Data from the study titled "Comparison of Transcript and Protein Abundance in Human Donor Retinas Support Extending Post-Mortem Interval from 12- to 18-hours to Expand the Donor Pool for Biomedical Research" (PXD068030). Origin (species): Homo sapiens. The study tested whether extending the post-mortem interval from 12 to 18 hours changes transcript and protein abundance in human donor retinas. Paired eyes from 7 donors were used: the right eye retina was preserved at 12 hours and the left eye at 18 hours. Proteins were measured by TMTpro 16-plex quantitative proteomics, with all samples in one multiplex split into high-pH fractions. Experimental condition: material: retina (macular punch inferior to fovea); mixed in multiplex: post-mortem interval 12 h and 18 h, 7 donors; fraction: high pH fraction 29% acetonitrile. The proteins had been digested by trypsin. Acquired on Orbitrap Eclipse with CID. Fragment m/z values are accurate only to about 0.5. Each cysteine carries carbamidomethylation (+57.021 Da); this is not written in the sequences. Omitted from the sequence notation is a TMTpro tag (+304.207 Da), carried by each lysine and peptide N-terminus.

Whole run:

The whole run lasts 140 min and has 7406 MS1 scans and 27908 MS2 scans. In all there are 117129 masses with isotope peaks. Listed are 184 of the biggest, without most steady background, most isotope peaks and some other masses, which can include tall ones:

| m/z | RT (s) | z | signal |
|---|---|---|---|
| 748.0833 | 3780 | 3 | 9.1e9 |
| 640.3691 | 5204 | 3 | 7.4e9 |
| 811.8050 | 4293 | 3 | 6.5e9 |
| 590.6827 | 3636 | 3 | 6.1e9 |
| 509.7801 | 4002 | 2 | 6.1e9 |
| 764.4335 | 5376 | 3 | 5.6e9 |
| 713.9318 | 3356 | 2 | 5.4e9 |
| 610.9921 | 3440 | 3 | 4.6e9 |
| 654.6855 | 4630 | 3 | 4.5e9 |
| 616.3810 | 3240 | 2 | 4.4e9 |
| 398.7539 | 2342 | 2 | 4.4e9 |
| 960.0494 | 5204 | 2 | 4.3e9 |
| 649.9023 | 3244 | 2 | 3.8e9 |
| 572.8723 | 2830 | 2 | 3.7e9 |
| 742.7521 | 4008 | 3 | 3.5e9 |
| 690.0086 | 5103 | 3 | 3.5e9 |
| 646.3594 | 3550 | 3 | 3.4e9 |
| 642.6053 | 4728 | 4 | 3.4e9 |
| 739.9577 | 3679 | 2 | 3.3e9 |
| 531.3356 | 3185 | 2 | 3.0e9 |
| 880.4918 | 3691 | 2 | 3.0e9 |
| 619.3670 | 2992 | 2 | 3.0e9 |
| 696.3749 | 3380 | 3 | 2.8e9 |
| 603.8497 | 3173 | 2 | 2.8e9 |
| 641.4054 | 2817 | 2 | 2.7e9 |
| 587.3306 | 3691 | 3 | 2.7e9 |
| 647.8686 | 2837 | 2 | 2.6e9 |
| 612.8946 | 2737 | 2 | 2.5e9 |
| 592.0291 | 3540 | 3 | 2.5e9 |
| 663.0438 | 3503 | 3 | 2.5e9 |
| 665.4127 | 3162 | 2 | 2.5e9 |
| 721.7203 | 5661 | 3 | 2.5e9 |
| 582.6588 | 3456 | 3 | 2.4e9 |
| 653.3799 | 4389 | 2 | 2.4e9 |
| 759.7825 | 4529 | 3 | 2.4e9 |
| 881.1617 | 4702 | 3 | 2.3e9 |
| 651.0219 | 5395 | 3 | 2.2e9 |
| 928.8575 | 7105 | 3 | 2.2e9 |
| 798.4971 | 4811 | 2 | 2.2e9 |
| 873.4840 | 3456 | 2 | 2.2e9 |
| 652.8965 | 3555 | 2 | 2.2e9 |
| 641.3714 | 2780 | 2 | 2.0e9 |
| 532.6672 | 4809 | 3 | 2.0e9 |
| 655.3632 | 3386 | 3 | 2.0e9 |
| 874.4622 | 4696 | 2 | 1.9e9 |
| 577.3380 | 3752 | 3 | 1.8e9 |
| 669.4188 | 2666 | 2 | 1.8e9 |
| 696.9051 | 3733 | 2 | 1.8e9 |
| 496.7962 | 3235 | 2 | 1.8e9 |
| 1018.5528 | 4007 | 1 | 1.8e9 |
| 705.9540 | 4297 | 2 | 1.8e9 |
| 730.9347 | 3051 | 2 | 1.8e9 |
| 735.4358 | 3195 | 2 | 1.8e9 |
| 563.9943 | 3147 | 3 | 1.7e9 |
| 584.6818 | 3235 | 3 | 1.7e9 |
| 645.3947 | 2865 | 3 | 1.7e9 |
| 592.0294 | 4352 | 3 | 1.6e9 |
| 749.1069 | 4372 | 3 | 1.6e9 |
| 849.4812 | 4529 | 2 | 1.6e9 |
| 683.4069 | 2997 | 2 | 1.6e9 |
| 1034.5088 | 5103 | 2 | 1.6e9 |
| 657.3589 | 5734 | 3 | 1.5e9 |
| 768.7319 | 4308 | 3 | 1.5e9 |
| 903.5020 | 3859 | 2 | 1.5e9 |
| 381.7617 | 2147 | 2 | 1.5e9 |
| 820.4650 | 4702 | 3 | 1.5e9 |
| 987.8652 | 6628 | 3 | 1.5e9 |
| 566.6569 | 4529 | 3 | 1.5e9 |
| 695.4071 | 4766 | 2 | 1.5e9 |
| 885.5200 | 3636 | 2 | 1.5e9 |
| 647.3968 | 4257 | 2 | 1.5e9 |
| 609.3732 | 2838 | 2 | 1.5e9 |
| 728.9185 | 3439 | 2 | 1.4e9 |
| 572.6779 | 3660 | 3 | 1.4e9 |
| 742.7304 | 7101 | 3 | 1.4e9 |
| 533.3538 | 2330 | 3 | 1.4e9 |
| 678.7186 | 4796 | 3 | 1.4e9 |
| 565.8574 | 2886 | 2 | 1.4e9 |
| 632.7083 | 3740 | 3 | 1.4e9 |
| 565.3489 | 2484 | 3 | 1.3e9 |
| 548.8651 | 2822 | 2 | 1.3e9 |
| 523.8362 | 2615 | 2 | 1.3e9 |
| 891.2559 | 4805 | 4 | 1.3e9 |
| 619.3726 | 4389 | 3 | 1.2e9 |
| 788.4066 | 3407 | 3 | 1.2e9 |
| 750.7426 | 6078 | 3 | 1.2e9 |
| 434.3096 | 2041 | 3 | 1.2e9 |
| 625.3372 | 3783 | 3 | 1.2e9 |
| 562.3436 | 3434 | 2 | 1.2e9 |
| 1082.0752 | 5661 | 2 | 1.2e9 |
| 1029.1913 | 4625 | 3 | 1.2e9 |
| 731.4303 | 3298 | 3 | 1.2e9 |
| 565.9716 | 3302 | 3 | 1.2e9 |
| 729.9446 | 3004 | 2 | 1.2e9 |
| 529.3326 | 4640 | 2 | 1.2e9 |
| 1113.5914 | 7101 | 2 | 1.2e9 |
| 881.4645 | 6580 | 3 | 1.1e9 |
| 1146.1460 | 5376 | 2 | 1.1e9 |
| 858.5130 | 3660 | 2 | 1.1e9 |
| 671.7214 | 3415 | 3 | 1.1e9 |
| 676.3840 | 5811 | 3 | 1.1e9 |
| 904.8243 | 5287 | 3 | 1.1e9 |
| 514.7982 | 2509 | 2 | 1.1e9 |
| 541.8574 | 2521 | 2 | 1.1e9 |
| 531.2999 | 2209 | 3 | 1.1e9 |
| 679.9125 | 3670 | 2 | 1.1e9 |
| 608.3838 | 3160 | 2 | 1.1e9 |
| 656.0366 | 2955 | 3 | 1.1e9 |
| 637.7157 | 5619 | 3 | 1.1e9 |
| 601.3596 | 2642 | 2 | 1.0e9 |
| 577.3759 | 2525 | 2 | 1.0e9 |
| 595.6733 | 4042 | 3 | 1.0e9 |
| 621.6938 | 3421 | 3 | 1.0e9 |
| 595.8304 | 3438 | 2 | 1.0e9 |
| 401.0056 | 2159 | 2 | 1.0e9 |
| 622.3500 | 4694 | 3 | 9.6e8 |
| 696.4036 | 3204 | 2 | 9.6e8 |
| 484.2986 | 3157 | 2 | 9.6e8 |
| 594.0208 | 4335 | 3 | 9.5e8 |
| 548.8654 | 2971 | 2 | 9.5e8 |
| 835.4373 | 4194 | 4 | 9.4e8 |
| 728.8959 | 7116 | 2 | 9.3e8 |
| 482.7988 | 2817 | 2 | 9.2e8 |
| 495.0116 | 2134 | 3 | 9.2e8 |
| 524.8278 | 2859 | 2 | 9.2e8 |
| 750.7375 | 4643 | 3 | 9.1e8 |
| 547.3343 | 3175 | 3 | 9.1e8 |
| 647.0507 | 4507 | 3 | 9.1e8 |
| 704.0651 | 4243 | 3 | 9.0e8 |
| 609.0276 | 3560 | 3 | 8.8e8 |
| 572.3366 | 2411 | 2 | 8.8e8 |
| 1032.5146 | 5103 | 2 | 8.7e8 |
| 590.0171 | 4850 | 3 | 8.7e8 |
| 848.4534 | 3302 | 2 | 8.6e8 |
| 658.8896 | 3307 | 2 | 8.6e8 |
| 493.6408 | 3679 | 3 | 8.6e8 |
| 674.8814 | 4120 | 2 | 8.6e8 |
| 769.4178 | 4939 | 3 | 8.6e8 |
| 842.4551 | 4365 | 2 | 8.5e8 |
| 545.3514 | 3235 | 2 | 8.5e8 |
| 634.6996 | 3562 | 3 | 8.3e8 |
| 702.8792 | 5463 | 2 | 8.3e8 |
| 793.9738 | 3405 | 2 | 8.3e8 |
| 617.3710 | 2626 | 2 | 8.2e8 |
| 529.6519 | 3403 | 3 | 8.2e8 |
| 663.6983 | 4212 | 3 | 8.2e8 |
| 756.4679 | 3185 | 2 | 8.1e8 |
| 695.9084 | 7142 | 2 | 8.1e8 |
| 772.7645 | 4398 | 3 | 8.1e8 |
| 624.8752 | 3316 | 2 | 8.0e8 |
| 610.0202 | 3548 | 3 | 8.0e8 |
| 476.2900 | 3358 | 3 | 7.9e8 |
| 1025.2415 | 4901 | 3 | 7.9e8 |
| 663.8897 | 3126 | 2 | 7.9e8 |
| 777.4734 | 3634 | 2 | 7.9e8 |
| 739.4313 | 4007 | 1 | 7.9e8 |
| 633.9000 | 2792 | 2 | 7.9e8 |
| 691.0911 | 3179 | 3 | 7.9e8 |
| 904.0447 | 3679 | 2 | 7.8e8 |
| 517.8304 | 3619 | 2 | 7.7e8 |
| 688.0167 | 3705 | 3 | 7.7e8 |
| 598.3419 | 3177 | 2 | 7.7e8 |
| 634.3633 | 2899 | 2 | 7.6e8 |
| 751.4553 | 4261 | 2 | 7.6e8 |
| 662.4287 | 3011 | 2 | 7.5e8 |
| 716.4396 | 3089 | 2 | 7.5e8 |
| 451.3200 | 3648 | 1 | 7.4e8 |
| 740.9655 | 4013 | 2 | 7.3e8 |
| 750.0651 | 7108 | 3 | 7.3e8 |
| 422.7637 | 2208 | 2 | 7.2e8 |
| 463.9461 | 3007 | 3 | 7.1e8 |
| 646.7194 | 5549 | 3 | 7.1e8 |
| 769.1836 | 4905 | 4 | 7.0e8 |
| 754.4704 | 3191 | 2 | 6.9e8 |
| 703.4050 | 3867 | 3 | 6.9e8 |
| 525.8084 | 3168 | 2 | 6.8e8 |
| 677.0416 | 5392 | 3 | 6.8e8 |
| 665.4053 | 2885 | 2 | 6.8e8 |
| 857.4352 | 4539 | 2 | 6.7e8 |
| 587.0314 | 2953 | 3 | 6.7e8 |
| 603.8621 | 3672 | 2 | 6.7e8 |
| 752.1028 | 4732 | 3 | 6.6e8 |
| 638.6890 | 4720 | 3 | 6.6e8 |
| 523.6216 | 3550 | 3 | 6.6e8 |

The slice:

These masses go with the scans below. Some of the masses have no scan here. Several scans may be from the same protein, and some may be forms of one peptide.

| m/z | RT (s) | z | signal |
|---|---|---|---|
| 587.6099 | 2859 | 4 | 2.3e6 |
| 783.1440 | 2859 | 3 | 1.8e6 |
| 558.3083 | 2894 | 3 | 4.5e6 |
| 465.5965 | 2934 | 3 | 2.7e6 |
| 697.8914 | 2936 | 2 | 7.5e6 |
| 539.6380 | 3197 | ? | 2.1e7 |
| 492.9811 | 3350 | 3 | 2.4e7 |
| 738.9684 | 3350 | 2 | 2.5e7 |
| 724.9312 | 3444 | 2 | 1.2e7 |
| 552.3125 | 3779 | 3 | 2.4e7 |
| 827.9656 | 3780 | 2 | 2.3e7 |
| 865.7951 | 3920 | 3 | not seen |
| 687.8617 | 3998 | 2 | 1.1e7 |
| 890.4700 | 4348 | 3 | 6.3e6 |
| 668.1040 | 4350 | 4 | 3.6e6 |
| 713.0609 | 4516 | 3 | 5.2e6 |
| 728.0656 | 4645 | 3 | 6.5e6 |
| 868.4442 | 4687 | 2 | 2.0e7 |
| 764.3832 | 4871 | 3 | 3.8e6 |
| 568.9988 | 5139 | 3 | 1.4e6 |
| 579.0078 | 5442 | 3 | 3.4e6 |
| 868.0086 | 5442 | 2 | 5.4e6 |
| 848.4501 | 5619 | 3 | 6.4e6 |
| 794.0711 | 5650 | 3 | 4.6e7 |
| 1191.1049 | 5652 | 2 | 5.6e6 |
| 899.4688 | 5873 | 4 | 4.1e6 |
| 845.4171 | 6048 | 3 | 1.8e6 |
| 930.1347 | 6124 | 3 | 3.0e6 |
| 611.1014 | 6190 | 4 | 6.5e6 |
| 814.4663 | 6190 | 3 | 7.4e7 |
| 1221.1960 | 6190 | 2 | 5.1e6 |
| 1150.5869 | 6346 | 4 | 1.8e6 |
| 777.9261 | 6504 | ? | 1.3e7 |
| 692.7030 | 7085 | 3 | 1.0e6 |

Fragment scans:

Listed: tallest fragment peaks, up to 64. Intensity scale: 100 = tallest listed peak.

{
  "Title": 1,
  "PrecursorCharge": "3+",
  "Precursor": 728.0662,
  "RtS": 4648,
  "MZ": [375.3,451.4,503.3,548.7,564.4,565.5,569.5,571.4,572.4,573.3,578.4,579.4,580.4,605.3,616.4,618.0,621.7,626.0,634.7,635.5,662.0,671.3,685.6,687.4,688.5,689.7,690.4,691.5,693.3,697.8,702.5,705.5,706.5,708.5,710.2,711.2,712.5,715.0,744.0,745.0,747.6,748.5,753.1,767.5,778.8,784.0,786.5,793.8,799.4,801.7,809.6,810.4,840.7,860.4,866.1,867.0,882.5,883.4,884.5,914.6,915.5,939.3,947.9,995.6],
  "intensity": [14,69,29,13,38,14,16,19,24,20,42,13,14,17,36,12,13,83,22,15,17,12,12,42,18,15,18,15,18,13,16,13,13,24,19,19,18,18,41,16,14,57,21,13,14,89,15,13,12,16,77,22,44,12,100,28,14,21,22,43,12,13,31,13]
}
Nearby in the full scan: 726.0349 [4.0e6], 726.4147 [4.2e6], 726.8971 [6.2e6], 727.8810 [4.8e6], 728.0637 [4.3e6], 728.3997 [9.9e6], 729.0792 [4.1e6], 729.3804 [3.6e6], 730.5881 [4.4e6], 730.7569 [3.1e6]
Ranked matches:
1. ENYTQNTIQVAIQSLR, 99%
Fragment assignments: 375.3: y3, 503.3: y4, 616.4: y5, 687.4: y6, 786.5: y7, 914.6: y8, 748.5: b10^2, 784.0: b11^2, 840.7: b12^2, 947.9: b14^2, 626.0: b8-H2O^2, 688.5: y6 iso1, 915.5: y8 iso1

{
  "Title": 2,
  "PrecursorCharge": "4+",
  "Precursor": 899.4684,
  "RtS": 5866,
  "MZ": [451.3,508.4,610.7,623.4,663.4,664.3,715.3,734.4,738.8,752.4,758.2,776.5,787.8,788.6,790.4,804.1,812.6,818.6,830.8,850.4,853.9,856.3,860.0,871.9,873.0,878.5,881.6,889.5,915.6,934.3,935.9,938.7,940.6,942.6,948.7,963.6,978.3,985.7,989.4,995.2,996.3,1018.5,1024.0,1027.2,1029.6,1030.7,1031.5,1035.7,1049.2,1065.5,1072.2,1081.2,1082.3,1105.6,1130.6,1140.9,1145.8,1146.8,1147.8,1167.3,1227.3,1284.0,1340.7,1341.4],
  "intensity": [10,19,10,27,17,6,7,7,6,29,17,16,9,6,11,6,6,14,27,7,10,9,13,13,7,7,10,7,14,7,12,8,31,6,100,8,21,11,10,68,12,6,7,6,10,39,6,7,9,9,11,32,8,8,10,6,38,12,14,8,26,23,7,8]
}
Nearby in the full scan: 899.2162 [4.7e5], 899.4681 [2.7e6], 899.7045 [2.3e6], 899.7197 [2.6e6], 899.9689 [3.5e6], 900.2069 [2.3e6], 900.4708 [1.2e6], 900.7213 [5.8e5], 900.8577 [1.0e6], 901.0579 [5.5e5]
Ranked matches:
1. SALGAEDNYTLVSHLIATEYLNYEDGK, 99%
Fragment assignments: 451.3: y1, 508.4: y2, 623.4: y3, 752.4: y4, 915.6: y5, 1029.6: y6, 804.1: y11^2, 985.7: y14^2, 938.7: b15^2, 995.2: b16^2, 1030.7: b17^2, 1081.2: b18^2, 1145.8: b19^2, 1227.3: b20^2, 1284.0: b21^2, 1340.7: b22^2, 734.4: y4-H2O, 1072.2: b18-H2O^2

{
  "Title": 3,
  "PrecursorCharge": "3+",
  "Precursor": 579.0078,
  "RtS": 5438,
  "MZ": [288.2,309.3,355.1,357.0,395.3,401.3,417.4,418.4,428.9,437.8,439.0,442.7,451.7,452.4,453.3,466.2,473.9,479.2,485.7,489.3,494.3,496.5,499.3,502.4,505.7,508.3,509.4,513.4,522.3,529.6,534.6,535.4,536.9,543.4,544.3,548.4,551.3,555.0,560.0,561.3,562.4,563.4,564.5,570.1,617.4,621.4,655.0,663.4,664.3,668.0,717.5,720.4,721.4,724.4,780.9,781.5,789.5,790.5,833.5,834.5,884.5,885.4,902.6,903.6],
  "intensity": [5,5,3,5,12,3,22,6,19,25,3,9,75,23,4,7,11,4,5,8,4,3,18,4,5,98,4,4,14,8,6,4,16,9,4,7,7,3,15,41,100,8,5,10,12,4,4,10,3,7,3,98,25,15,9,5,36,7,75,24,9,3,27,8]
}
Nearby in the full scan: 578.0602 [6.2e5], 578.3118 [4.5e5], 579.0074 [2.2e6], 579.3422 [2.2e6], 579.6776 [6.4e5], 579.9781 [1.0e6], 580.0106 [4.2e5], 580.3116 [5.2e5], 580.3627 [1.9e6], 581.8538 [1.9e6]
Ranked matches:
1. IAQN(deam)GILGDFIIR, 95%
Fragment assignments: 288.2: y2, 401.3: y3, 548.4: y4, 663.4: y5, 720.4: y6, 833.5: y7, 417.4: y7^2, 473.9: y8^2, 502.4: y9^2, 560.0: y10^2, 489.3: b2, 617.4: b3, 789.5: b5, 395.3: b5^2, 902.6: b6, 451.7: b6^2, 508.3: b7^2, 536.9: b8^2, 668.0: b10^2, 724.4: b11^2, 780.9: b12^2, 884.5: b6-H2O, 499.3: b7-H2O^2, 664.3: y5 iso1, 721.4: y6 iso1, 790.5: b5 iso1, 834.5: y7 iso1, 885.4: b6-H2O iso1, 903.6: b6 iso1

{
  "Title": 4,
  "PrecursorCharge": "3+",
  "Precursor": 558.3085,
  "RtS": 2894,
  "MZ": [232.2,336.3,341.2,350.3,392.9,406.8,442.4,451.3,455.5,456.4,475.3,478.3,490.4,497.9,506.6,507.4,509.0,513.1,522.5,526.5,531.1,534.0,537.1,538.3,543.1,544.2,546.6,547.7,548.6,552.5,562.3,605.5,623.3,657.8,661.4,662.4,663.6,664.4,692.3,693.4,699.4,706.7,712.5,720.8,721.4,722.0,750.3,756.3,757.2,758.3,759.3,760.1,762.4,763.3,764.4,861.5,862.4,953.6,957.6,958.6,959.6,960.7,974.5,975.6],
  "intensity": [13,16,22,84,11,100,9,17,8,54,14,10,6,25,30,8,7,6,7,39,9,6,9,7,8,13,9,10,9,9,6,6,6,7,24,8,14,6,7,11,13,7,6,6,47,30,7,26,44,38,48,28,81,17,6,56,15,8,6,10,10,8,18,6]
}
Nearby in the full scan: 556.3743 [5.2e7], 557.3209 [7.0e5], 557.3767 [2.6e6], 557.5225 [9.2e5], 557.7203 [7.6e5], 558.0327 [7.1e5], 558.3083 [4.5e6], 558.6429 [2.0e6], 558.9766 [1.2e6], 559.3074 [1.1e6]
Ranked matches:
1. AVSHLVTWQDGR, 99%
Fragment assignments: 232.2: y2, 475.3: y4, 661.4: y5, 762.4: y6, 861.5: y7, 974.5: y8, 562.3: b3, 699.4: b4, 350.3: b4^2, 406.8: b5^2, 456.4: b6^2, 506.6: b7^2, 721.4: b10^2, 497.9: b7-H2O^2, 712.5: b10-H2O^2, 552.5: prec-H2O^3, 662.4: y5 iso1, 763.3: y6 iso1, 862.4: y7 iso1, 975.6: y8 iso1

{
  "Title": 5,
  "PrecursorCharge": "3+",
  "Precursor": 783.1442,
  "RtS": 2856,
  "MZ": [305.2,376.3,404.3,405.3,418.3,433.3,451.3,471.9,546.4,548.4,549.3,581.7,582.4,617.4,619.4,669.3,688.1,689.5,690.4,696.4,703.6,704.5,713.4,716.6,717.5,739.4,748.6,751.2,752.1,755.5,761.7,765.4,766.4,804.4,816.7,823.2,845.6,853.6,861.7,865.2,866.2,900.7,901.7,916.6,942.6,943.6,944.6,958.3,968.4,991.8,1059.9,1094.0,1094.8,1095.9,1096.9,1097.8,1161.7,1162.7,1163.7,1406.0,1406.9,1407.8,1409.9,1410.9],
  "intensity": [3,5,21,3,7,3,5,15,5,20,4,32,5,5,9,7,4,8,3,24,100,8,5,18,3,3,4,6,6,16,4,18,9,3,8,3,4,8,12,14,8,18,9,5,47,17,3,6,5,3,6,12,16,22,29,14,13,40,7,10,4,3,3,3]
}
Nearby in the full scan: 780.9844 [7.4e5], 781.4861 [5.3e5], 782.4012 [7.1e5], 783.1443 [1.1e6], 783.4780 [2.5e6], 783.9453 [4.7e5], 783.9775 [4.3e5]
Ranked matches:
1. QLAVAEGKPPEAPK, 99%
Fragment assignments: 451.3: y1, 548.4: y2, 619.4: y3, 748.6: y4, 845.6: y5, 942.6: y6, 471.9: y6^2, 688.1: y7^2, 816.7: y10^2, 958.3: y13^2, 546.4: b2, 617.4: b3, 916.6: b6, 1406.0: b8, 703.6: b8^2, 752.1: b9^2, 865.2: b11^2, 900.7: b12^2, 716.6: b4 or y8^2, 549.3: y2 iso1, 943.6: y6 iso1, 1406.9: b8 iso1

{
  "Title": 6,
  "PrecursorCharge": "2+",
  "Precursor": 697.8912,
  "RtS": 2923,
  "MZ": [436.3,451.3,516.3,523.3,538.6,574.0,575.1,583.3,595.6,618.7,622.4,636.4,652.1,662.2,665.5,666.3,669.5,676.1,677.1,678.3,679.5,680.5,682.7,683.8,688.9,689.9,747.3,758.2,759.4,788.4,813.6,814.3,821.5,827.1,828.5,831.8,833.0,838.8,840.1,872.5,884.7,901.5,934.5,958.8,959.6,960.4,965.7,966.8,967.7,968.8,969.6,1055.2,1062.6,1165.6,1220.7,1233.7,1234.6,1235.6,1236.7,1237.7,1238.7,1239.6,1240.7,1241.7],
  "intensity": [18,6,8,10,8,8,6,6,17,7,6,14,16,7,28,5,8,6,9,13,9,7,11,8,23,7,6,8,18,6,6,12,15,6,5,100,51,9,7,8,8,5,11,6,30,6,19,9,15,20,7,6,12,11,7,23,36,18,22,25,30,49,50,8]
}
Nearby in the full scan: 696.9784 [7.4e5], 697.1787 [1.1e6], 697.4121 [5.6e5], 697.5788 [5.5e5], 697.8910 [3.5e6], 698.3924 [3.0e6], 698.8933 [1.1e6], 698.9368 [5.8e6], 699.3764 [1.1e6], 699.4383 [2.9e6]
Ranked matches:
1. MSLGQLQSAR, 90%
Fragment assignments: 759.4: y7, 872.5: y8, 959.6: y9, 436.3: b1, 523.3: b2, 636.4: b3, 821.5: b5, 934.5: b6, 1062.6: b7, 1220.7: b9, 665.5: a4, 688.9: prec-H2O^2, 960.4: y9 iso1

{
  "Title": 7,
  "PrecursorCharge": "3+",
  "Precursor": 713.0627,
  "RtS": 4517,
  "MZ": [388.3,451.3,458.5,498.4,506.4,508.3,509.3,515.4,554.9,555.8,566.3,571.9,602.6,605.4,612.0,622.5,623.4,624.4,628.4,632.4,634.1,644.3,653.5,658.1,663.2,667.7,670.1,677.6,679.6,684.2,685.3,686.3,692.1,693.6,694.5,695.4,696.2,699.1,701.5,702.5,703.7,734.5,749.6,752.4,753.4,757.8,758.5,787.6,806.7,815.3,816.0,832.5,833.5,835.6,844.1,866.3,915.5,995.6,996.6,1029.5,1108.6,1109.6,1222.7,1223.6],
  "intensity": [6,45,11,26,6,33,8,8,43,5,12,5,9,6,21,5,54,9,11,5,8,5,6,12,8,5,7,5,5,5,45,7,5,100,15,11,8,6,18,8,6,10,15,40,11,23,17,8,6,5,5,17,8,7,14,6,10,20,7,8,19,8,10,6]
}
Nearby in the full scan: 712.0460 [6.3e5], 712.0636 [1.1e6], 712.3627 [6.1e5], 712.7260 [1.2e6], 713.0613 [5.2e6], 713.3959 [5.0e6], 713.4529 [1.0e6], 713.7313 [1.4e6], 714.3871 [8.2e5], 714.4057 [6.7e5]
Against scan 2, the neutral mass is about 1457.68 Da lighter. Shared peaks include scan 2's y1, y2, y3, y4, y5 and y6. Shifted by that mass, divided by the ion's charge: that scan's b20^2 to 498.4 (b6^2 here), b21^2 to 554.9 (b7^2 here), b22^2 to 612.0 (b8^2 here).
Ranked matches:
1. LIATEYLNYEDGK, 99%
Fragment assignments: 451.3: y1, 508.3: y2, 623.4: y3, 752.4: y4, 915.5: y5, 458.5: y5^2, 1029.5: y6, 515.4: y6^2, 571.9: y7^2, 653.5: y8^2, 832.5: b5, 995.6: b6, 498.4: b6^2, 1108.6: b7, 554.9: b7^2, 1222.7: b8, 612.0: b8^2, 693.6: b9^2, 757.8: b10^2, 844.1: b12^2, 605.4: y3-H2O, 734.5: y4-H2O, 644.3: y8-H2O^2, 509.3: y2 iso1, 624.4: y3 iso1, 753.4: y4 iso1, 833.5: b5 iso1, 996.6: b6 iso1, 1109.6: b7 iso1, 1223.6: b8 iso1

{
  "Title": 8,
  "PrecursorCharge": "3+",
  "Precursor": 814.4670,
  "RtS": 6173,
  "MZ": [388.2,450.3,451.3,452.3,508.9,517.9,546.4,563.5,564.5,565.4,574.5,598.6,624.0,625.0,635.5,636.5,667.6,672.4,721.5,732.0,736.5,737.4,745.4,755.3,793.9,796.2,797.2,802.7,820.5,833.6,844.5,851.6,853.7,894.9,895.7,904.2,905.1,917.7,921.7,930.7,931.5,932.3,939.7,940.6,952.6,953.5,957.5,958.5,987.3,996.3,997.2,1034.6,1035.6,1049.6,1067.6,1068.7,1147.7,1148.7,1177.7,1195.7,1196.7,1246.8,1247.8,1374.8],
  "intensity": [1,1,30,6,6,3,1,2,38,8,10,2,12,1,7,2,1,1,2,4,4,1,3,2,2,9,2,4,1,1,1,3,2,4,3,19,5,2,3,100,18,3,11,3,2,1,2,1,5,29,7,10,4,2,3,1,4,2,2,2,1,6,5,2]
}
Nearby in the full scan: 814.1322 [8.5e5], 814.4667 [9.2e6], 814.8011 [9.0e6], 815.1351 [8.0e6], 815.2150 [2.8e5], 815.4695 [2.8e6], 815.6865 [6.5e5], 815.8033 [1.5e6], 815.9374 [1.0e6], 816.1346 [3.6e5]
Ranked matches:
1. DLGMVTILVQDTDTALK, 99%
Fragment assignments: 451.3: y1, 564.5: y2, 635.5: y3, 736.5: y4, 851.6: y5, 952.6: y6, 1067.6: y7, 1195.7: y8, 820.5: b5, 1034.6: b7, 1147.7: b8, 574.5: b8^2, 1246.8: b9, 624.0: b9^2, 1374.8: b10, 745.4: b11^2, 796.2: b12^2, 853.7: b13^2, 904.2: b14^2, 939.7: b15^2, 996.3: b16^2, 1049.6: y7-H2O, 930.7: b15-H2O^2, 987.3: b16-H2O^2, 452.3: y1 iso1, 636.5: y3 iso1, 737.4: y4 iso1, 953.5: y6 iso1, 1035.6: b7 iso1, 1068.7: y7 iso1, 1148.7: b8 iso1, 1196.7: y8 iso1, 1247.8: b9 iso1

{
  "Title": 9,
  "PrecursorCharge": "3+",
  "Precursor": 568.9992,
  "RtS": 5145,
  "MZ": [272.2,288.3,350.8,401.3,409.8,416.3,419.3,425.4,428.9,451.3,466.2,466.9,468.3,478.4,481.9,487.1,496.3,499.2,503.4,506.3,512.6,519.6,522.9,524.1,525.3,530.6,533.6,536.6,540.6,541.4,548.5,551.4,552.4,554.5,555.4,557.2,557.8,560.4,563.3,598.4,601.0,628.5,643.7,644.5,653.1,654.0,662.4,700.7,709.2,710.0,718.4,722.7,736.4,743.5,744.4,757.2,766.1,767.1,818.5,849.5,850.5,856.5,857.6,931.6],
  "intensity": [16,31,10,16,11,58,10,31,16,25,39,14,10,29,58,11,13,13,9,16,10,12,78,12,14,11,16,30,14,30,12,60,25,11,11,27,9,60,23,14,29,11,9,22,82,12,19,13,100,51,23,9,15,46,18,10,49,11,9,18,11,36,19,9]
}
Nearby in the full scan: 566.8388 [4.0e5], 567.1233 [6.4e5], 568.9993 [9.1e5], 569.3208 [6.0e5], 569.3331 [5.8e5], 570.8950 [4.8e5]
Ranked matches:
1. EGGTSILDNLLLR, 90%
Fragment assignments: 288.3: y2, 401.3: y3, 628.5: y5, 743.5: y6, 856.5: y7, 428.9: y7^2, 548.5: b3, 736.4: b5, 849.5: b6, 425.4: b6^2, 481.9: b7^2, 653.1: b10^2, 709.2: b11^2, 766.1: b12^2, 718.4: b5-H2O, 416.3: b6-H2O^2, 563.3: prec-H2O^3, 744.4: y6 iso1, 850.5: b6 iso1, 857.6: y7 iso1

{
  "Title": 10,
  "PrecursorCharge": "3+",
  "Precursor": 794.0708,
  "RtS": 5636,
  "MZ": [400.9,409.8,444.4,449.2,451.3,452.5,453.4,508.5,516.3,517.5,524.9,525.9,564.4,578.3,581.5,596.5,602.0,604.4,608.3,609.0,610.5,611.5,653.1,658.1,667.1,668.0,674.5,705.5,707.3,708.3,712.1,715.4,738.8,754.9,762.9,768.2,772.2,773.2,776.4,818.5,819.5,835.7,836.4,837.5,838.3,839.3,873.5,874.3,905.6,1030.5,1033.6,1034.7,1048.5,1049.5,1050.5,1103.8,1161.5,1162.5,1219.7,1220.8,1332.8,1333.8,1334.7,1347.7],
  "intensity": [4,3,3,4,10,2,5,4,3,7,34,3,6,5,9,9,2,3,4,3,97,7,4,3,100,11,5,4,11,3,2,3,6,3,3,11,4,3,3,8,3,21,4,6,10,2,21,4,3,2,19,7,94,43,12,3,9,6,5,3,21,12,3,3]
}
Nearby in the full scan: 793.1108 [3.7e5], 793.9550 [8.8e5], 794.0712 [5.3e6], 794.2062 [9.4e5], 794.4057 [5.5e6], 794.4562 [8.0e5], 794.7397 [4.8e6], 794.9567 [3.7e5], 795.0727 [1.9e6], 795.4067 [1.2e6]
Ranked matches:
1. GEITLSQWIPLMEENCR, 99%
Fragment assignments: 449.2: y3, 578.3: y4, 707.3: y5, 838.3: y6, 1048.5: y8, 524.9: y8^2, 1161.5: y9, 581.5: y9^2, 1347.7: y10, 674.5: y10^2, 604.4: b3, 705.5: b4, 818.5: b5, 905.6: b6, 1033.6: b7, 1219.7: b8, 610.5: b8^2, 1332.8: b9, 667.1: b9^2, 715.4: b10^2, 837.5: b12^2, 762.9: b11-H2O^2, 708.3: y5 iso1, 819.5: b5 iso1, 839.3: y6 iso1, 1034.7: b7 iso1, 1049.5: y8 iso1, 1162.5: y9 iso1, 1220.8: b8 iso1, 1333.8: b9 iso1

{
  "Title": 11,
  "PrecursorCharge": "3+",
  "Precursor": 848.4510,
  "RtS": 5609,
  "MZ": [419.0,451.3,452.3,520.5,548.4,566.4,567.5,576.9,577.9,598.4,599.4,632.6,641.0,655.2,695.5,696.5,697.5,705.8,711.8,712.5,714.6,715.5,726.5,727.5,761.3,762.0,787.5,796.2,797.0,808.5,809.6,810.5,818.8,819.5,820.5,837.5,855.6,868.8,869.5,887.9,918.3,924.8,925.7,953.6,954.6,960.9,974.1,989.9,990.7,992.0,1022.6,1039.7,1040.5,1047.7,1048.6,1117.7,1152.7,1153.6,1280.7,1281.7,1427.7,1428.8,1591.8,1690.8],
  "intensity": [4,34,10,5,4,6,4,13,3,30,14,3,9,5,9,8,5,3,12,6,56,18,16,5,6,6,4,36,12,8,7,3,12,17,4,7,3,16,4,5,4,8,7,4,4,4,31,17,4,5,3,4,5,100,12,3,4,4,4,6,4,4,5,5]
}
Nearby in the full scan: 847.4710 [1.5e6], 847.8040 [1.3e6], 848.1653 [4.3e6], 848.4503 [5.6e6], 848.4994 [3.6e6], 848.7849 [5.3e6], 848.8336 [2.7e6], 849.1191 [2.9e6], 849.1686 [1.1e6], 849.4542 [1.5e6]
Ranked matches:
1. M(ox)VTEEEIQFYVQQFK, 99%
Fragment assignments: 451.3: y1, 598.4: y2, 726.5: y3, 953.6: y5, 1039.7: b6, 1152.7: b7, 576.9: b7^2, 1280.7: b8, 641.0: b8^2, 1427.7: b9, 714.6: b9^2, 796.2: b10^2, 837.5: y4-NH3, 808.5: y10-H2O^2, 599.4: y2 iso1, 727.5: y3 iso1

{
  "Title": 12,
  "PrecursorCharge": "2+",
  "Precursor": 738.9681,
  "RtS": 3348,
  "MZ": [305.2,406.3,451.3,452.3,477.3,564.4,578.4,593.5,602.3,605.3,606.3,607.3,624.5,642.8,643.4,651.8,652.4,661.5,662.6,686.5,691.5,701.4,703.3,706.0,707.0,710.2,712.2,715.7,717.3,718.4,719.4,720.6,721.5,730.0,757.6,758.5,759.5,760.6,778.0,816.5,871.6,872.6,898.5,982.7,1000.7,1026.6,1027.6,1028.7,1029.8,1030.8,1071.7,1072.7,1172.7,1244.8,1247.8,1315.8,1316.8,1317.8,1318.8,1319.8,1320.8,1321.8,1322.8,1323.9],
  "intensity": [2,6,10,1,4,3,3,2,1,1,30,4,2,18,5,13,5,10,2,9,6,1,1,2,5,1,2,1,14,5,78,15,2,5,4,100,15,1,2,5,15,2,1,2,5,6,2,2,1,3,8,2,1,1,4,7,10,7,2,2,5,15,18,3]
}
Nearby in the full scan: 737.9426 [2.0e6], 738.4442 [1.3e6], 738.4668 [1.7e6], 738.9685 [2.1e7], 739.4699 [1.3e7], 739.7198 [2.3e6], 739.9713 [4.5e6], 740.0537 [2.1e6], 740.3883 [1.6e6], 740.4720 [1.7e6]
Ranked matches:
1. TAELPPLK, 99%
Fragment assignments: 451.3: y1, 564.4: y2, 661.5: y3, 758.5: y4, 871.6: y5, 1000.7: y6, 1071.7: y7, 406.3: b1, 477.3: b2, 606.3: b3, 719.4: b4, 816.5: b5, 1026.6: b7, 643.4: y3-H2O, 701.4: b4-H2O, 578.4: a3, 691.5: a4, 730.0: prec-H2O^2, 452.3: y1 iso1, 607.3: b3 iso1, 662.6: y3 iso1, 720.6: b4 iso1, 759.5: y4 iso1, 872.6: y5 iso1, 1027.6: b7 iso1, 1072.7: y7 iso1

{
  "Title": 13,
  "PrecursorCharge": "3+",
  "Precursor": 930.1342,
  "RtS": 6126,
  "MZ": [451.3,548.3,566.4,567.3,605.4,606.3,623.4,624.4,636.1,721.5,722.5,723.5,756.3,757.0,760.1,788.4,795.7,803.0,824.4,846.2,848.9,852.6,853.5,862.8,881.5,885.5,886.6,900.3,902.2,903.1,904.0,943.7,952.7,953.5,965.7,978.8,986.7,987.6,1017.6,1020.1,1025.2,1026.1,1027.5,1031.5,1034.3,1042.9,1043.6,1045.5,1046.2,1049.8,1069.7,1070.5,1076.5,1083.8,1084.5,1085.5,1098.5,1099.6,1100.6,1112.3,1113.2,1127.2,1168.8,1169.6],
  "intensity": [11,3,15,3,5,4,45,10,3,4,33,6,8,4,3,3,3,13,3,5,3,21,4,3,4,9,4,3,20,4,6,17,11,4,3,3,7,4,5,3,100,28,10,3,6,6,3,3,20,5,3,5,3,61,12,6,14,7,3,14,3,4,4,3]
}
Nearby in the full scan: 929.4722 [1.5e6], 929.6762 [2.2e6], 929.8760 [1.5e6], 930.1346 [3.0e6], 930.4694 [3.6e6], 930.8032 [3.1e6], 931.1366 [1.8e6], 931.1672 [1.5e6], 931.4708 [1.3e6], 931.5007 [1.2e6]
Ranked matches:
1. EFEMWAPDMYVVTYVGDK, 99%
Fragment assignments: 451.3: y1, 566.4: y2, 623.4: y3, 722.5: y4, 885.5: y5, 986.7: y6, 881.5: y13^2, 1027.5: b5, 1098.5: b6, 803.0: b10^2, 852.6: b11^2, 902.2: b12^2, 952.7: b13^2, 1083.8: b15^2, 1112.3: b16^2, 548.3: y2-H2O, 605.4: y3-H2O, 943.7: b13-H2O^2, 1025.2: b14-H2O^2, 567.3: y2 iso1, 624.4: y3 iso1, 723.5: y4 iso1, 886.6: y5 iso1, 987.6: y6 iso1, 1099.6: b6 iso1

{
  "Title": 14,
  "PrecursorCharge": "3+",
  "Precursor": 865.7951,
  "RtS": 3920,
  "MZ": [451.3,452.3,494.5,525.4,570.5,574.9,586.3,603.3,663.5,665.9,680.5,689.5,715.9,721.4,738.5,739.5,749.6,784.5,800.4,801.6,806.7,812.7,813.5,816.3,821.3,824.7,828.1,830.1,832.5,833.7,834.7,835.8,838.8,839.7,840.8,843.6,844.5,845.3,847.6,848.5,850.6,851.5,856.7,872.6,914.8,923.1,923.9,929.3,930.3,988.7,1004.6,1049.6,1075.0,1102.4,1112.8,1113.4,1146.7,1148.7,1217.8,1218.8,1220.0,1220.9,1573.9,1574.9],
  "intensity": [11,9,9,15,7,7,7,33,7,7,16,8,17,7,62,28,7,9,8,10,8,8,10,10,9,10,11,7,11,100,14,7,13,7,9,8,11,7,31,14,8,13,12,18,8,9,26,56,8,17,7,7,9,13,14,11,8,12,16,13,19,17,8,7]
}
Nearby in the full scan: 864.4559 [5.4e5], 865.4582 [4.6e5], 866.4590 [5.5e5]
Ranked matches:
1. SPTMEQAVQTASAHLPAPAAVGR via the M+1 peak, 99%
Fragment assignments: 570.5: y6, 738.5: y8, 851.5: y9, 988.7: y10, 1146.7: y12, 1217.8: y13, 1102.4: y22^2, 850.6: b5, 1049.6: b7, 1148.7: b8, 574.9: b8^2, 689.5: b10^2, 872.6: b14^2, 929.3: b15^2, 833.7: y9-H2O, 832.5: b5-H2O, 739.5: y8 iso1, 834.7: y9-H2O iso1, 1218.8: y13 iso1

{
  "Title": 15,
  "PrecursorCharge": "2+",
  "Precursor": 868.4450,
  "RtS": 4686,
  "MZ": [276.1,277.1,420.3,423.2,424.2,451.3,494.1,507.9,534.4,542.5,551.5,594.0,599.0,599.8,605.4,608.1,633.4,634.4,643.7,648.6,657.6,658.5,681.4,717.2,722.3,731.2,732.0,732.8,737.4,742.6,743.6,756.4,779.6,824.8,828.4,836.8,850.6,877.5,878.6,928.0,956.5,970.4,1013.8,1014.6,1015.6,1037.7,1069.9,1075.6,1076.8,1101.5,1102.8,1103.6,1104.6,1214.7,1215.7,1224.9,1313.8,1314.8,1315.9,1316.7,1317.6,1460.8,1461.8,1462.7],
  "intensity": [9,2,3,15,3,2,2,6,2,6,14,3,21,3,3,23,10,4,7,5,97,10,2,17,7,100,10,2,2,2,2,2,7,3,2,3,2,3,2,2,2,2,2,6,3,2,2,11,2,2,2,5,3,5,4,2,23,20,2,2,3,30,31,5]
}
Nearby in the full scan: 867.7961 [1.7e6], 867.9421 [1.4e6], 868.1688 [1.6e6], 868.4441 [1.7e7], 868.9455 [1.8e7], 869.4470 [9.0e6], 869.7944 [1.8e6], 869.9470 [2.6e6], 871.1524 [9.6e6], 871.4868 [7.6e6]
Ranked matches:
1. DNVPFHSLVFPC, 99%
Fragment assignments: 276.1: y2, 423.2: y3, 722.3: y6, 1103.6: y9, 420.3: b1, 534.4: b2, 633.4: b3, 877.5: b5, 1014.6: b6, 1101.5: b7, 551.5: b7^2, 1214.7: b8, 608.1: b8^2, 1313.8: b9, 657.6: b9^2, 1460.8: b10, 731.2: b10^2, 599.0: b8-H2O^2, 605.4: a3, 424.2: y3 iso1, 634.4: b3 iso1, 878.6: b5 iso1, 1015.6: b6 iso1, 1104.6: y9 iso1, 1215.7: b8 iso1, 1314.8: b9 iso1, 1461.8: b10 iso1

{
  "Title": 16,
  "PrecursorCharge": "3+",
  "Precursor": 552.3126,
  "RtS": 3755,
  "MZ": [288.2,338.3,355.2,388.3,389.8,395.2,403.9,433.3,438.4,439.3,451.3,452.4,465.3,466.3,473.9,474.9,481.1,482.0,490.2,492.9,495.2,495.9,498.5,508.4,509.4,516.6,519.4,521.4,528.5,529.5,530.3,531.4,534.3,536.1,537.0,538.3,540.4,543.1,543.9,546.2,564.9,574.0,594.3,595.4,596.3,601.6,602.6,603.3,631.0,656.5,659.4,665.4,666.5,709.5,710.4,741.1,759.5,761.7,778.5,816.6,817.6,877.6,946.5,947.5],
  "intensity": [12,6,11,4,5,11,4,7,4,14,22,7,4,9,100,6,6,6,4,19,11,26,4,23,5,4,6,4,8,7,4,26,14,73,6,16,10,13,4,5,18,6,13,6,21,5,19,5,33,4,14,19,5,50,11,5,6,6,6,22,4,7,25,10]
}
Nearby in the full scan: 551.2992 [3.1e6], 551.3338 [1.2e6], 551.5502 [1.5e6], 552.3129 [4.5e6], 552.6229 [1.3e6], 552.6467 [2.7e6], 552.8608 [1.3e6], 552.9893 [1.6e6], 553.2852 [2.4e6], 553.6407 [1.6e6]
Ranked matches:
1. YQIPALAQAGYR, 99%
Fragment assignments: 338.3: y2, 395.2: y3, 466.3: y4, 594.3: y5, 665.4: y6, 778.5: y7, 389.8: y7^2, 946.5: y9, 473.9: y9^2, 596.3: b2, 709.5: b3, 877.6: b5, 495.9: b6^2, 531.4: b7^2, 631.0: b9^2, 659.4: b10^2, 666.5: y6 iso1, 710.4: b3 iso1, 947.5: y9 iso1

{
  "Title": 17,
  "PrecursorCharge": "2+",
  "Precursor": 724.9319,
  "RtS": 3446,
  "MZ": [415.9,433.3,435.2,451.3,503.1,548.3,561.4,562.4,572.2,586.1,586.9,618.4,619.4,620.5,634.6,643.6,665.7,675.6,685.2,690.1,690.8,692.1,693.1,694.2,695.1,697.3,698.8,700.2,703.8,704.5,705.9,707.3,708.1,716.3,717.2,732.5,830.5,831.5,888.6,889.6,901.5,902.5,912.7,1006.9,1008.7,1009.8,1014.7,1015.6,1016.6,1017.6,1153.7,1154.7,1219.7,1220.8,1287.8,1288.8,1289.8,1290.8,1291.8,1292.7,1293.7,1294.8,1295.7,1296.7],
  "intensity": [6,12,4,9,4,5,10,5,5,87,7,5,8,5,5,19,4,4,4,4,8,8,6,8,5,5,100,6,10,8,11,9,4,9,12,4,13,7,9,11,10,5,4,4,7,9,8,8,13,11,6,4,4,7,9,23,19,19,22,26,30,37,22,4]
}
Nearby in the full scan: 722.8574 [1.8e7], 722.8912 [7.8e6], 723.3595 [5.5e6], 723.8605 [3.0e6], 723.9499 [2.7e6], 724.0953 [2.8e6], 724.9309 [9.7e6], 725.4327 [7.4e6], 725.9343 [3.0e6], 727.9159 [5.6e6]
Ranked matches:
1. QQGVLALRPY, 99%
Fragment assignments: 435.2: y3, 548.3: y4, 619.4: y5, 732.5: y6, 888.6: y8, 1016.6: y9, 433.3: b1, 561.4: b2, 618.4: b3, 830.5: b5, 901.5: b6, 1014.7: b7, 586.1: b8^2, 1153.7: b8-NH3, 562.4: b2 iso1, 902.5: b6 iso1, 1154.7: b8-NH3 iso1

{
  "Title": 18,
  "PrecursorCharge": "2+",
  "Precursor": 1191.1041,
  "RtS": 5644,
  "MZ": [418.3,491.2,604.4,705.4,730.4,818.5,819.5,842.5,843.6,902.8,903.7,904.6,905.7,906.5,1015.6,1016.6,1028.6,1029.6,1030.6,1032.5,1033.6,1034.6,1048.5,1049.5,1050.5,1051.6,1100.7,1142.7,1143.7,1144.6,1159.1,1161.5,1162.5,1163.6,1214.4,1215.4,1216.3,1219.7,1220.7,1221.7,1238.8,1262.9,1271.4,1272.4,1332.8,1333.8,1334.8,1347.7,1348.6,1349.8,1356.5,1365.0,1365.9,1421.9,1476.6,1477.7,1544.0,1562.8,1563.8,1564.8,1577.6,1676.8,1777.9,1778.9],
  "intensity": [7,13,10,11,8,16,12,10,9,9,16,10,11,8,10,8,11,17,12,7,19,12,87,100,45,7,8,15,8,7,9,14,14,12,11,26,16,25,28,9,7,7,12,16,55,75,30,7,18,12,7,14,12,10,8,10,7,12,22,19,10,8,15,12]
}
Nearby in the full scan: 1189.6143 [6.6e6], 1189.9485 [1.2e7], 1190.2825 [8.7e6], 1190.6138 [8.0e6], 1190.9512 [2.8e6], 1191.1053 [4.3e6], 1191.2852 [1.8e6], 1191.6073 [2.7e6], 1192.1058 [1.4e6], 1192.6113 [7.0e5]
Ranked matches:
1. GEITLSQWIPLMEENCR via the M+1 peak, 85%
2. GEITLSQWIPLMEEN(deam)CR, 10%
3. GEITLSQ(deam)WIPLMEENCR, 5%
Fragment assignments, assuming the first: 1048.5: y8, 1161.5: y9, 1347.7: y10, 1562.8: y12, 491.2: b2, 604.4: b3, 705.4: b4, 818.5: b5, 905.7: b6, 1033.6: b7, 1219.7: b8, 1332.8: b9, 1015.6: b7-H2O, 906.5: b6 iso1, 1034.6: b7 iso1

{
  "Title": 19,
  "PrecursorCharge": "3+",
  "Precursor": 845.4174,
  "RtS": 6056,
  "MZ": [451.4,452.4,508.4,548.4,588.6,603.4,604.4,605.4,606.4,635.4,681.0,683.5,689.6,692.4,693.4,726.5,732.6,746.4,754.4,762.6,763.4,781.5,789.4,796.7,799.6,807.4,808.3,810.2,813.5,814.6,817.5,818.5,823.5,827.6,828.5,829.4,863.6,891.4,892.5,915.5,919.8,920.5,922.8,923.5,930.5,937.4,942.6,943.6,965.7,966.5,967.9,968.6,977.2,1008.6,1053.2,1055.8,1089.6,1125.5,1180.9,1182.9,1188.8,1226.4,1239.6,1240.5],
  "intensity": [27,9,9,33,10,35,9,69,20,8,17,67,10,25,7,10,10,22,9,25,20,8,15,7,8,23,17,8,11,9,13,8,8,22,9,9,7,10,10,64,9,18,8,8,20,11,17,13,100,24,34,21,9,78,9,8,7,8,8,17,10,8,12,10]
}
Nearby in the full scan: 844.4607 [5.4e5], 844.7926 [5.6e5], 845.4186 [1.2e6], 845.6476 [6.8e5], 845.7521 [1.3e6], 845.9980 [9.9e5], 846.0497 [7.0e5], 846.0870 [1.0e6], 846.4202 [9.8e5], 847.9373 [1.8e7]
Ranked matches:
1. GLQPLEFSDCYLDSPWFR, 99%
Fragment assignments: 508.4: y3, 605.4: y4, 692.4: y5, 807.4: y6, 920.5: y7, 603.4: b3, 813.5: b5, 942.6: b6, 1089.6: b7, 726.5: b10^2, 965.7: b14^2, 1180.9: b17^2, 789.4: y6-H2O, 683.5: b4-NH3, 604.4: b3 iso1, 606.4: y4 iso1, 693.4: y5 iso1, 943.6: b6 iso1

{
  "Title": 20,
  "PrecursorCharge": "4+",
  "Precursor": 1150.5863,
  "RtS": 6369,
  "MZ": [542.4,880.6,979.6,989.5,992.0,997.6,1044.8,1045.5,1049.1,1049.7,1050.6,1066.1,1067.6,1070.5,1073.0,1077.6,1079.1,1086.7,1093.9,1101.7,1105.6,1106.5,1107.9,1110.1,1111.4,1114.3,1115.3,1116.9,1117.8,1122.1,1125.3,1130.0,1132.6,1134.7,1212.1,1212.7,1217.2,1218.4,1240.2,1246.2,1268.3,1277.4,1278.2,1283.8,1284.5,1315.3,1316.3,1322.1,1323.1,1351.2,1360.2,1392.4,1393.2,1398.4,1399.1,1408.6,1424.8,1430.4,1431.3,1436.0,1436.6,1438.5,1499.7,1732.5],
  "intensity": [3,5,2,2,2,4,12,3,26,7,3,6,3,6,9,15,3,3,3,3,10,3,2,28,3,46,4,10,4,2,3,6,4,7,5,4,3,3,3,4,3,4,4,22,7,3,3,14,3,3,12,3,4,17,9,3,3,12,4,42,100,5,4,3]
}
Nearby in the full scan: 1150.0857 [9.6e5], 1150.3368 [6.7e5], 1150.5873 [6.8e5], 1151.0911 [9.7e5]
Ranked matches: unidentified

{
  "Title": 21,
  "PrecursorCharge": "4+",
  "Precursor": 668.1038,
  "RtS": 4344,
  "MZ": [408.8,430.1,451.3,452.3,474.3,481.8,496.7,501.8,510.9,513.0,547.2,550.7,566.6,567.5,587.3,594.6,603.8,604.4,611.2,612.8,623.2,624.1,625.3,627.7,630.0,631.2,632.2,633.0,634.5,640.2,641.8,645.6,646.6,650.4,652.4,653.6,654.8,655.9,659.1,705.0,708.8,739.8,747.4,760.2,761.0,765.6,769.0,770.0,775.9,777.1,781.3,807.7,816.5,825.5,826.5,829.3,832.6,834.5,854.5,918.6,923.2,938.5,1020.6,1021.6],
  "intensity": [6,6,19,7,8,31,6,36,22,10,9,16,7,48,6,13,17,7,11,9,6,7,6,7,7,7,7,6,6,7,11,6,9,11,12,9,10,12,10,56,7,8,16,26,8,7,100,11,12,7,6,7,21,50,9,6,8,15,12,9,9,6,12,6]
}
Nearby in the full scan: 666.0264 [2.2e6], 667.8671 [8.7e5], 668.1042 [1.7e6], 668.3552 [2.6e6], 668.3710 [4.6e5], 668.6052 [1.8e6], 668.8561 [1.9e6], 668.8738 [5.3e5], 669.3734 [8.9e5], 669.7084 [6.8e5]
Ranked matches:
1. ELLSSWLQSDDEPEKER, 99%
Fragment assignments: 481.8: y5^2, 705.0: y9^2, 769.0: y10^2, 825.5: y11^2, 918.6: y12^2, 612.8: y12^3, 641.8: y13^3, 547.2: b2, 747.4: b4, 834.5: b5, 1020.6: b6, 567.5: b7^2, 854.5: b12^2, 816.5: b5-H2O or y11-H2O^2, 1021.6: b6 iso1

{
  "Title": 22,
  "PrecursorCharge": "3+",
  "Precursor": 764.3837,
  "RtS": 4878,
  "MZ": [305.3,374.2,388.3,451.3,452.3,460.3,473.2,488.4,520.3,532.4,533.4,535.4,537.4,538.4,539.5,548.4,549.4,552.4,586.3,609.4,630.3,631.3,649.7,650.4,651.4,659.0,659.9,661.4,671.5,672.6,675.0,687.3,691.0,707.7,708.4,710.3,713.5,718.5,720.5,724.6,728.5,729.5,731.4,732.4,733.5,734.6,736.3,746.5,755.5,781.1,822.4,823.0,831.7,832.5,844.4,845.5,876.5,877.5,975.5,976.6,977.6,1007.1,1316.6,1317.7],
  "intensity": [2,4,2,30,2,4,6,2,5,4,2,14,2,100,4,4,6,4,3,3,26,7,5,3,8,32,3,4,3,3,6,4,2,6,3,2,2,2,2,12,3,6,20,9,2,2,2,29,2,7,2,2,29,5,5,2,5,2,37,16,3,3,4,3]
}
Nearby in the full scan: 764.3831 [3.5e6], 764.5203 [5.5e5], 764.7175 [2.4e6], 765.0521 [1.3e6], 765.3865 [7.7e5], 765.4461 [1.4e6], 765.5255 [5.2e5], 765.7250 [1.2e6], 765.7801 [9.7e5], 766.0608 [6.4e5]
Ranked matches:
1. FFGGYVPEM(ox)VLTPDDQR, 99%
Fragment assignments: 630.3: y5, 731.4: y6, 844.4: y7, 1316.6: y11, 659.0: y11^2, 708.4: y12^2, 713.5: b4, 876.5: b5, 975.5: b6, 675.0: b9^2, 724.6: b10^2, 831.7: b12^2, 631.3: y5 iso1, 732.4: y6 iso1, 845.5: y7 iso1, 877.5: b5 iso1, 976.6: b6 iso1, 1317.7: y11 iso1

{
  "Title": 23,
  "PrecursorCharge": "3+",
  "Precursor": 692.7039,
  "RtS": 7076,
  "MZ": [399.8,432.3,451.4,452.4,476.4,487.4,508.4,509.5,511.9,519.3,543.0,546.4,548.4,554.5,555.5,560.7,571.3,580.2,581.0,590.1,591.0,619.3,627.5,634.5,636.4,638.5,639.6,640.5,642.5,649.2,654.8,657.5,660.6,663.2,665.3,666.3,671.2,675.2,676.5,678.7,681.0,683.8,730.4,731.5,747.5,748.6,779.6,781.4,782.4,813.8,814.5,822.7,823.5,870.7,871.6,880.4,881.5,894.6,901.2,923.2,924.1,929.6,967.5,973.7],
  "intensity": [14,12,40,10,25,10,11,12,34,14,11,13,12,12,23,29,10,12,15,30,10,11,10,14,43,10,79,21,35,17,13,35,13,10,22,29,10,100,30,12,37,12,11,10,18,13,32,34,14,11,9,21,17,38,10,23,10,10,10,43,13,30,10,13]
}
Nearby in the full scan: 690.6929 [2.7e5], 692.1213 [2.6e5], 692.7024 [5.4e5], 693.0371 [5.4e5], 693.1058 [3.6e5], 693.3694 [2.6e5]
Ranked matches:
1. ESIIFGASSVDFSLSGR, 90%
Fragment assignments: 432.3: y4, 519.3: y5, 666.3: y6, 781.4: y7, 880.4: y8, 967.5: y9, 665.3: y13^2, 634.5: b3, 747.5: b4, 894.6: b5, 555.5: b8^2, 779.6: b12^2, 923.2: b15^2, 590.1: b9-H2O^2, 639.6: b10-H2O^2, 870.7: b14-H2O^2, 782.4: y7 iso1, 881.5: y8 iso1

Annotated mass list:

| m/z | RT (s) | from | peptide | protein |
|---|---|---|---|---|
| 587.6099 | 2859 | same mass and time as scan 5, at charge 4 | QLAVAEGKPPEAPK | MARS1 |
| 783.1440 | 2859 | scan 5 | QLAVAEGKPPEAPK | MARS1 |
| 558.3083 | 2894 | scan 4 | AVSHLVTWQDGR | SHPK |
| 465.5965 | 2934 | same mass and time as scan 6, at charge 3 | MSLGQLQSAR | LMCD1 |
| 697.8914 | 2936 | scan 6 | MSLGQLQSAR | LMCD1 |
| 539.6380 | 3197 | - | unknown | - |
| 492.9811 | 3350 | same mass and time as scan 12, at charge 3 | TAELPPLK | PTGR1 |
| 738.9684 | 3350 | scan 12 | TAELPPLK | PTGR1 |
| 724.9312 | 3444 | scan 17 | QQGVLALRPY | MARS1 |
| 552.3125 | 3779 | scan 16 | YQIPALAQAGYR | EPHX2 |
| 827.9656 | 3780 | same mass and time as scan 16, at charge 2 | YQIPALAQAGYR | EPHX2 |
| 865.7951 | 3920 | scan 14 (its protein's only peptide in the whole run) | SPTMEQAVQTASAHLPAPAAVGR via the M+1 peak | LSM14A (rests on one peptide) |
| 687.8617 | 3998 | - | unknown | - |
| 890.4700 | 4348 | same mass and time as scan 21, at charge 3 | ELLSSWLQSDDEPEKER | ITIH5 |
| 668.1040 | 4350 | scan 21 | ELLSSWLQSDDEPEKER | ITIH5 |
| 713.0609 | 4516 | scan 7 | LIATEYLNYEDGK | MARS1 |
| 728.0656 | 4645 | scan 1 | ENYTQNTIQVAIQSLR | SCAPER |
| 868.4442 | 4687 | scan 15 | DNVPFHSLVFPC | MARS1 |
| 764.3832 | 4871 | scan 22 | FFGGYVPEM(ox)VLTPDDQR | MARS1 |
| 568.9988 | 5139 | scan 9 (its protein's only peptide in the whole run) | EGGTSILDNLLLR | NPR2 (rests on one peptide) |
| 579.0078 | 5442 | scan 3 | IAQN(deam)GILGDFIIR | ITIH5 |
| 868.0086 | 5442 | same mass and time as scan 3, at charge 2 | IAQN(deam)GILGDFIIR | ITIH5 |
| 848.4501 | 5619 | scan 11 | M(ox)VTEEEIQFYVQQFK | EPHX2 |
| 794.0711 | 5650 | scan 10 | GEITLSQWIPLMEENCR | EPHX2 |
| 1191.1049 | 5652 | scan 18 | GEITLSQWIPLMEENCR via the M+1 peak | EPHX2 |
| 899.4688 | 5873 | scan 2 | SALGAEDNYTLVSHLIATEYLNYEDGK | MARS1 |
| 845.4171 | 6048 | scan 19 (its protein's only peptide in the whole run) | GLQPLEFSDCYLDSPWFR | ARHGAP10 (rests on one peptide) |
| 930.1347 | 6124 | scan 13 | EFEMWAPDMYVVTYVGDK | CHD4 |
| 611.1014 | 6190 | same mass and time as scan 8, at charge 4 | DLGMVTILVQDTDTALK | EPHX2 |
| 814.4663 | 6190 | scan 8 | DLGMVTILVQDTDTALK | EPHX2 |
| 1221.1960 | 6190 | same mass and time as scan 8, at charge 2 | DLGMVTILVQDTDTALK | EPHX2 |
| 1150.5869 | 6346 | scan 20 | unknown | - |
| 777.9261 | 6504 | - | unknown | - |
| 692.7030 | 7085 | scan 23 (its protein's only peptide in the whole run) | ESIIFGASSVDFSLSGR | GNB5 (rests on one peptide) |

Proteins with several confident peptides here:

- Scans 2, 5, 7, 15, 17 and 22: 6 peptides of Methionine--tRNA ligase, cytoplasmic (MARS1, P56192). These scans cover residues 192-201, 555-593, 664-680 and 882-895 of its 900 residues.
- Scans 3 and 21: 2 peptides of Inter-alpha-trypsin inhibitor heavy chain H5 (ITIH5, Q86UX2). These scans cover residues 249-261 and 584-600 of its 942 residues.
- Scans 8, 10, 11, 16 and 18: 4 peptides of Bifunctional epoxide hydrolase 2 (EPHX2, P34913). These scans cover residues 56-72, 195-211, 276-287 and 441-455 of its 555 residues.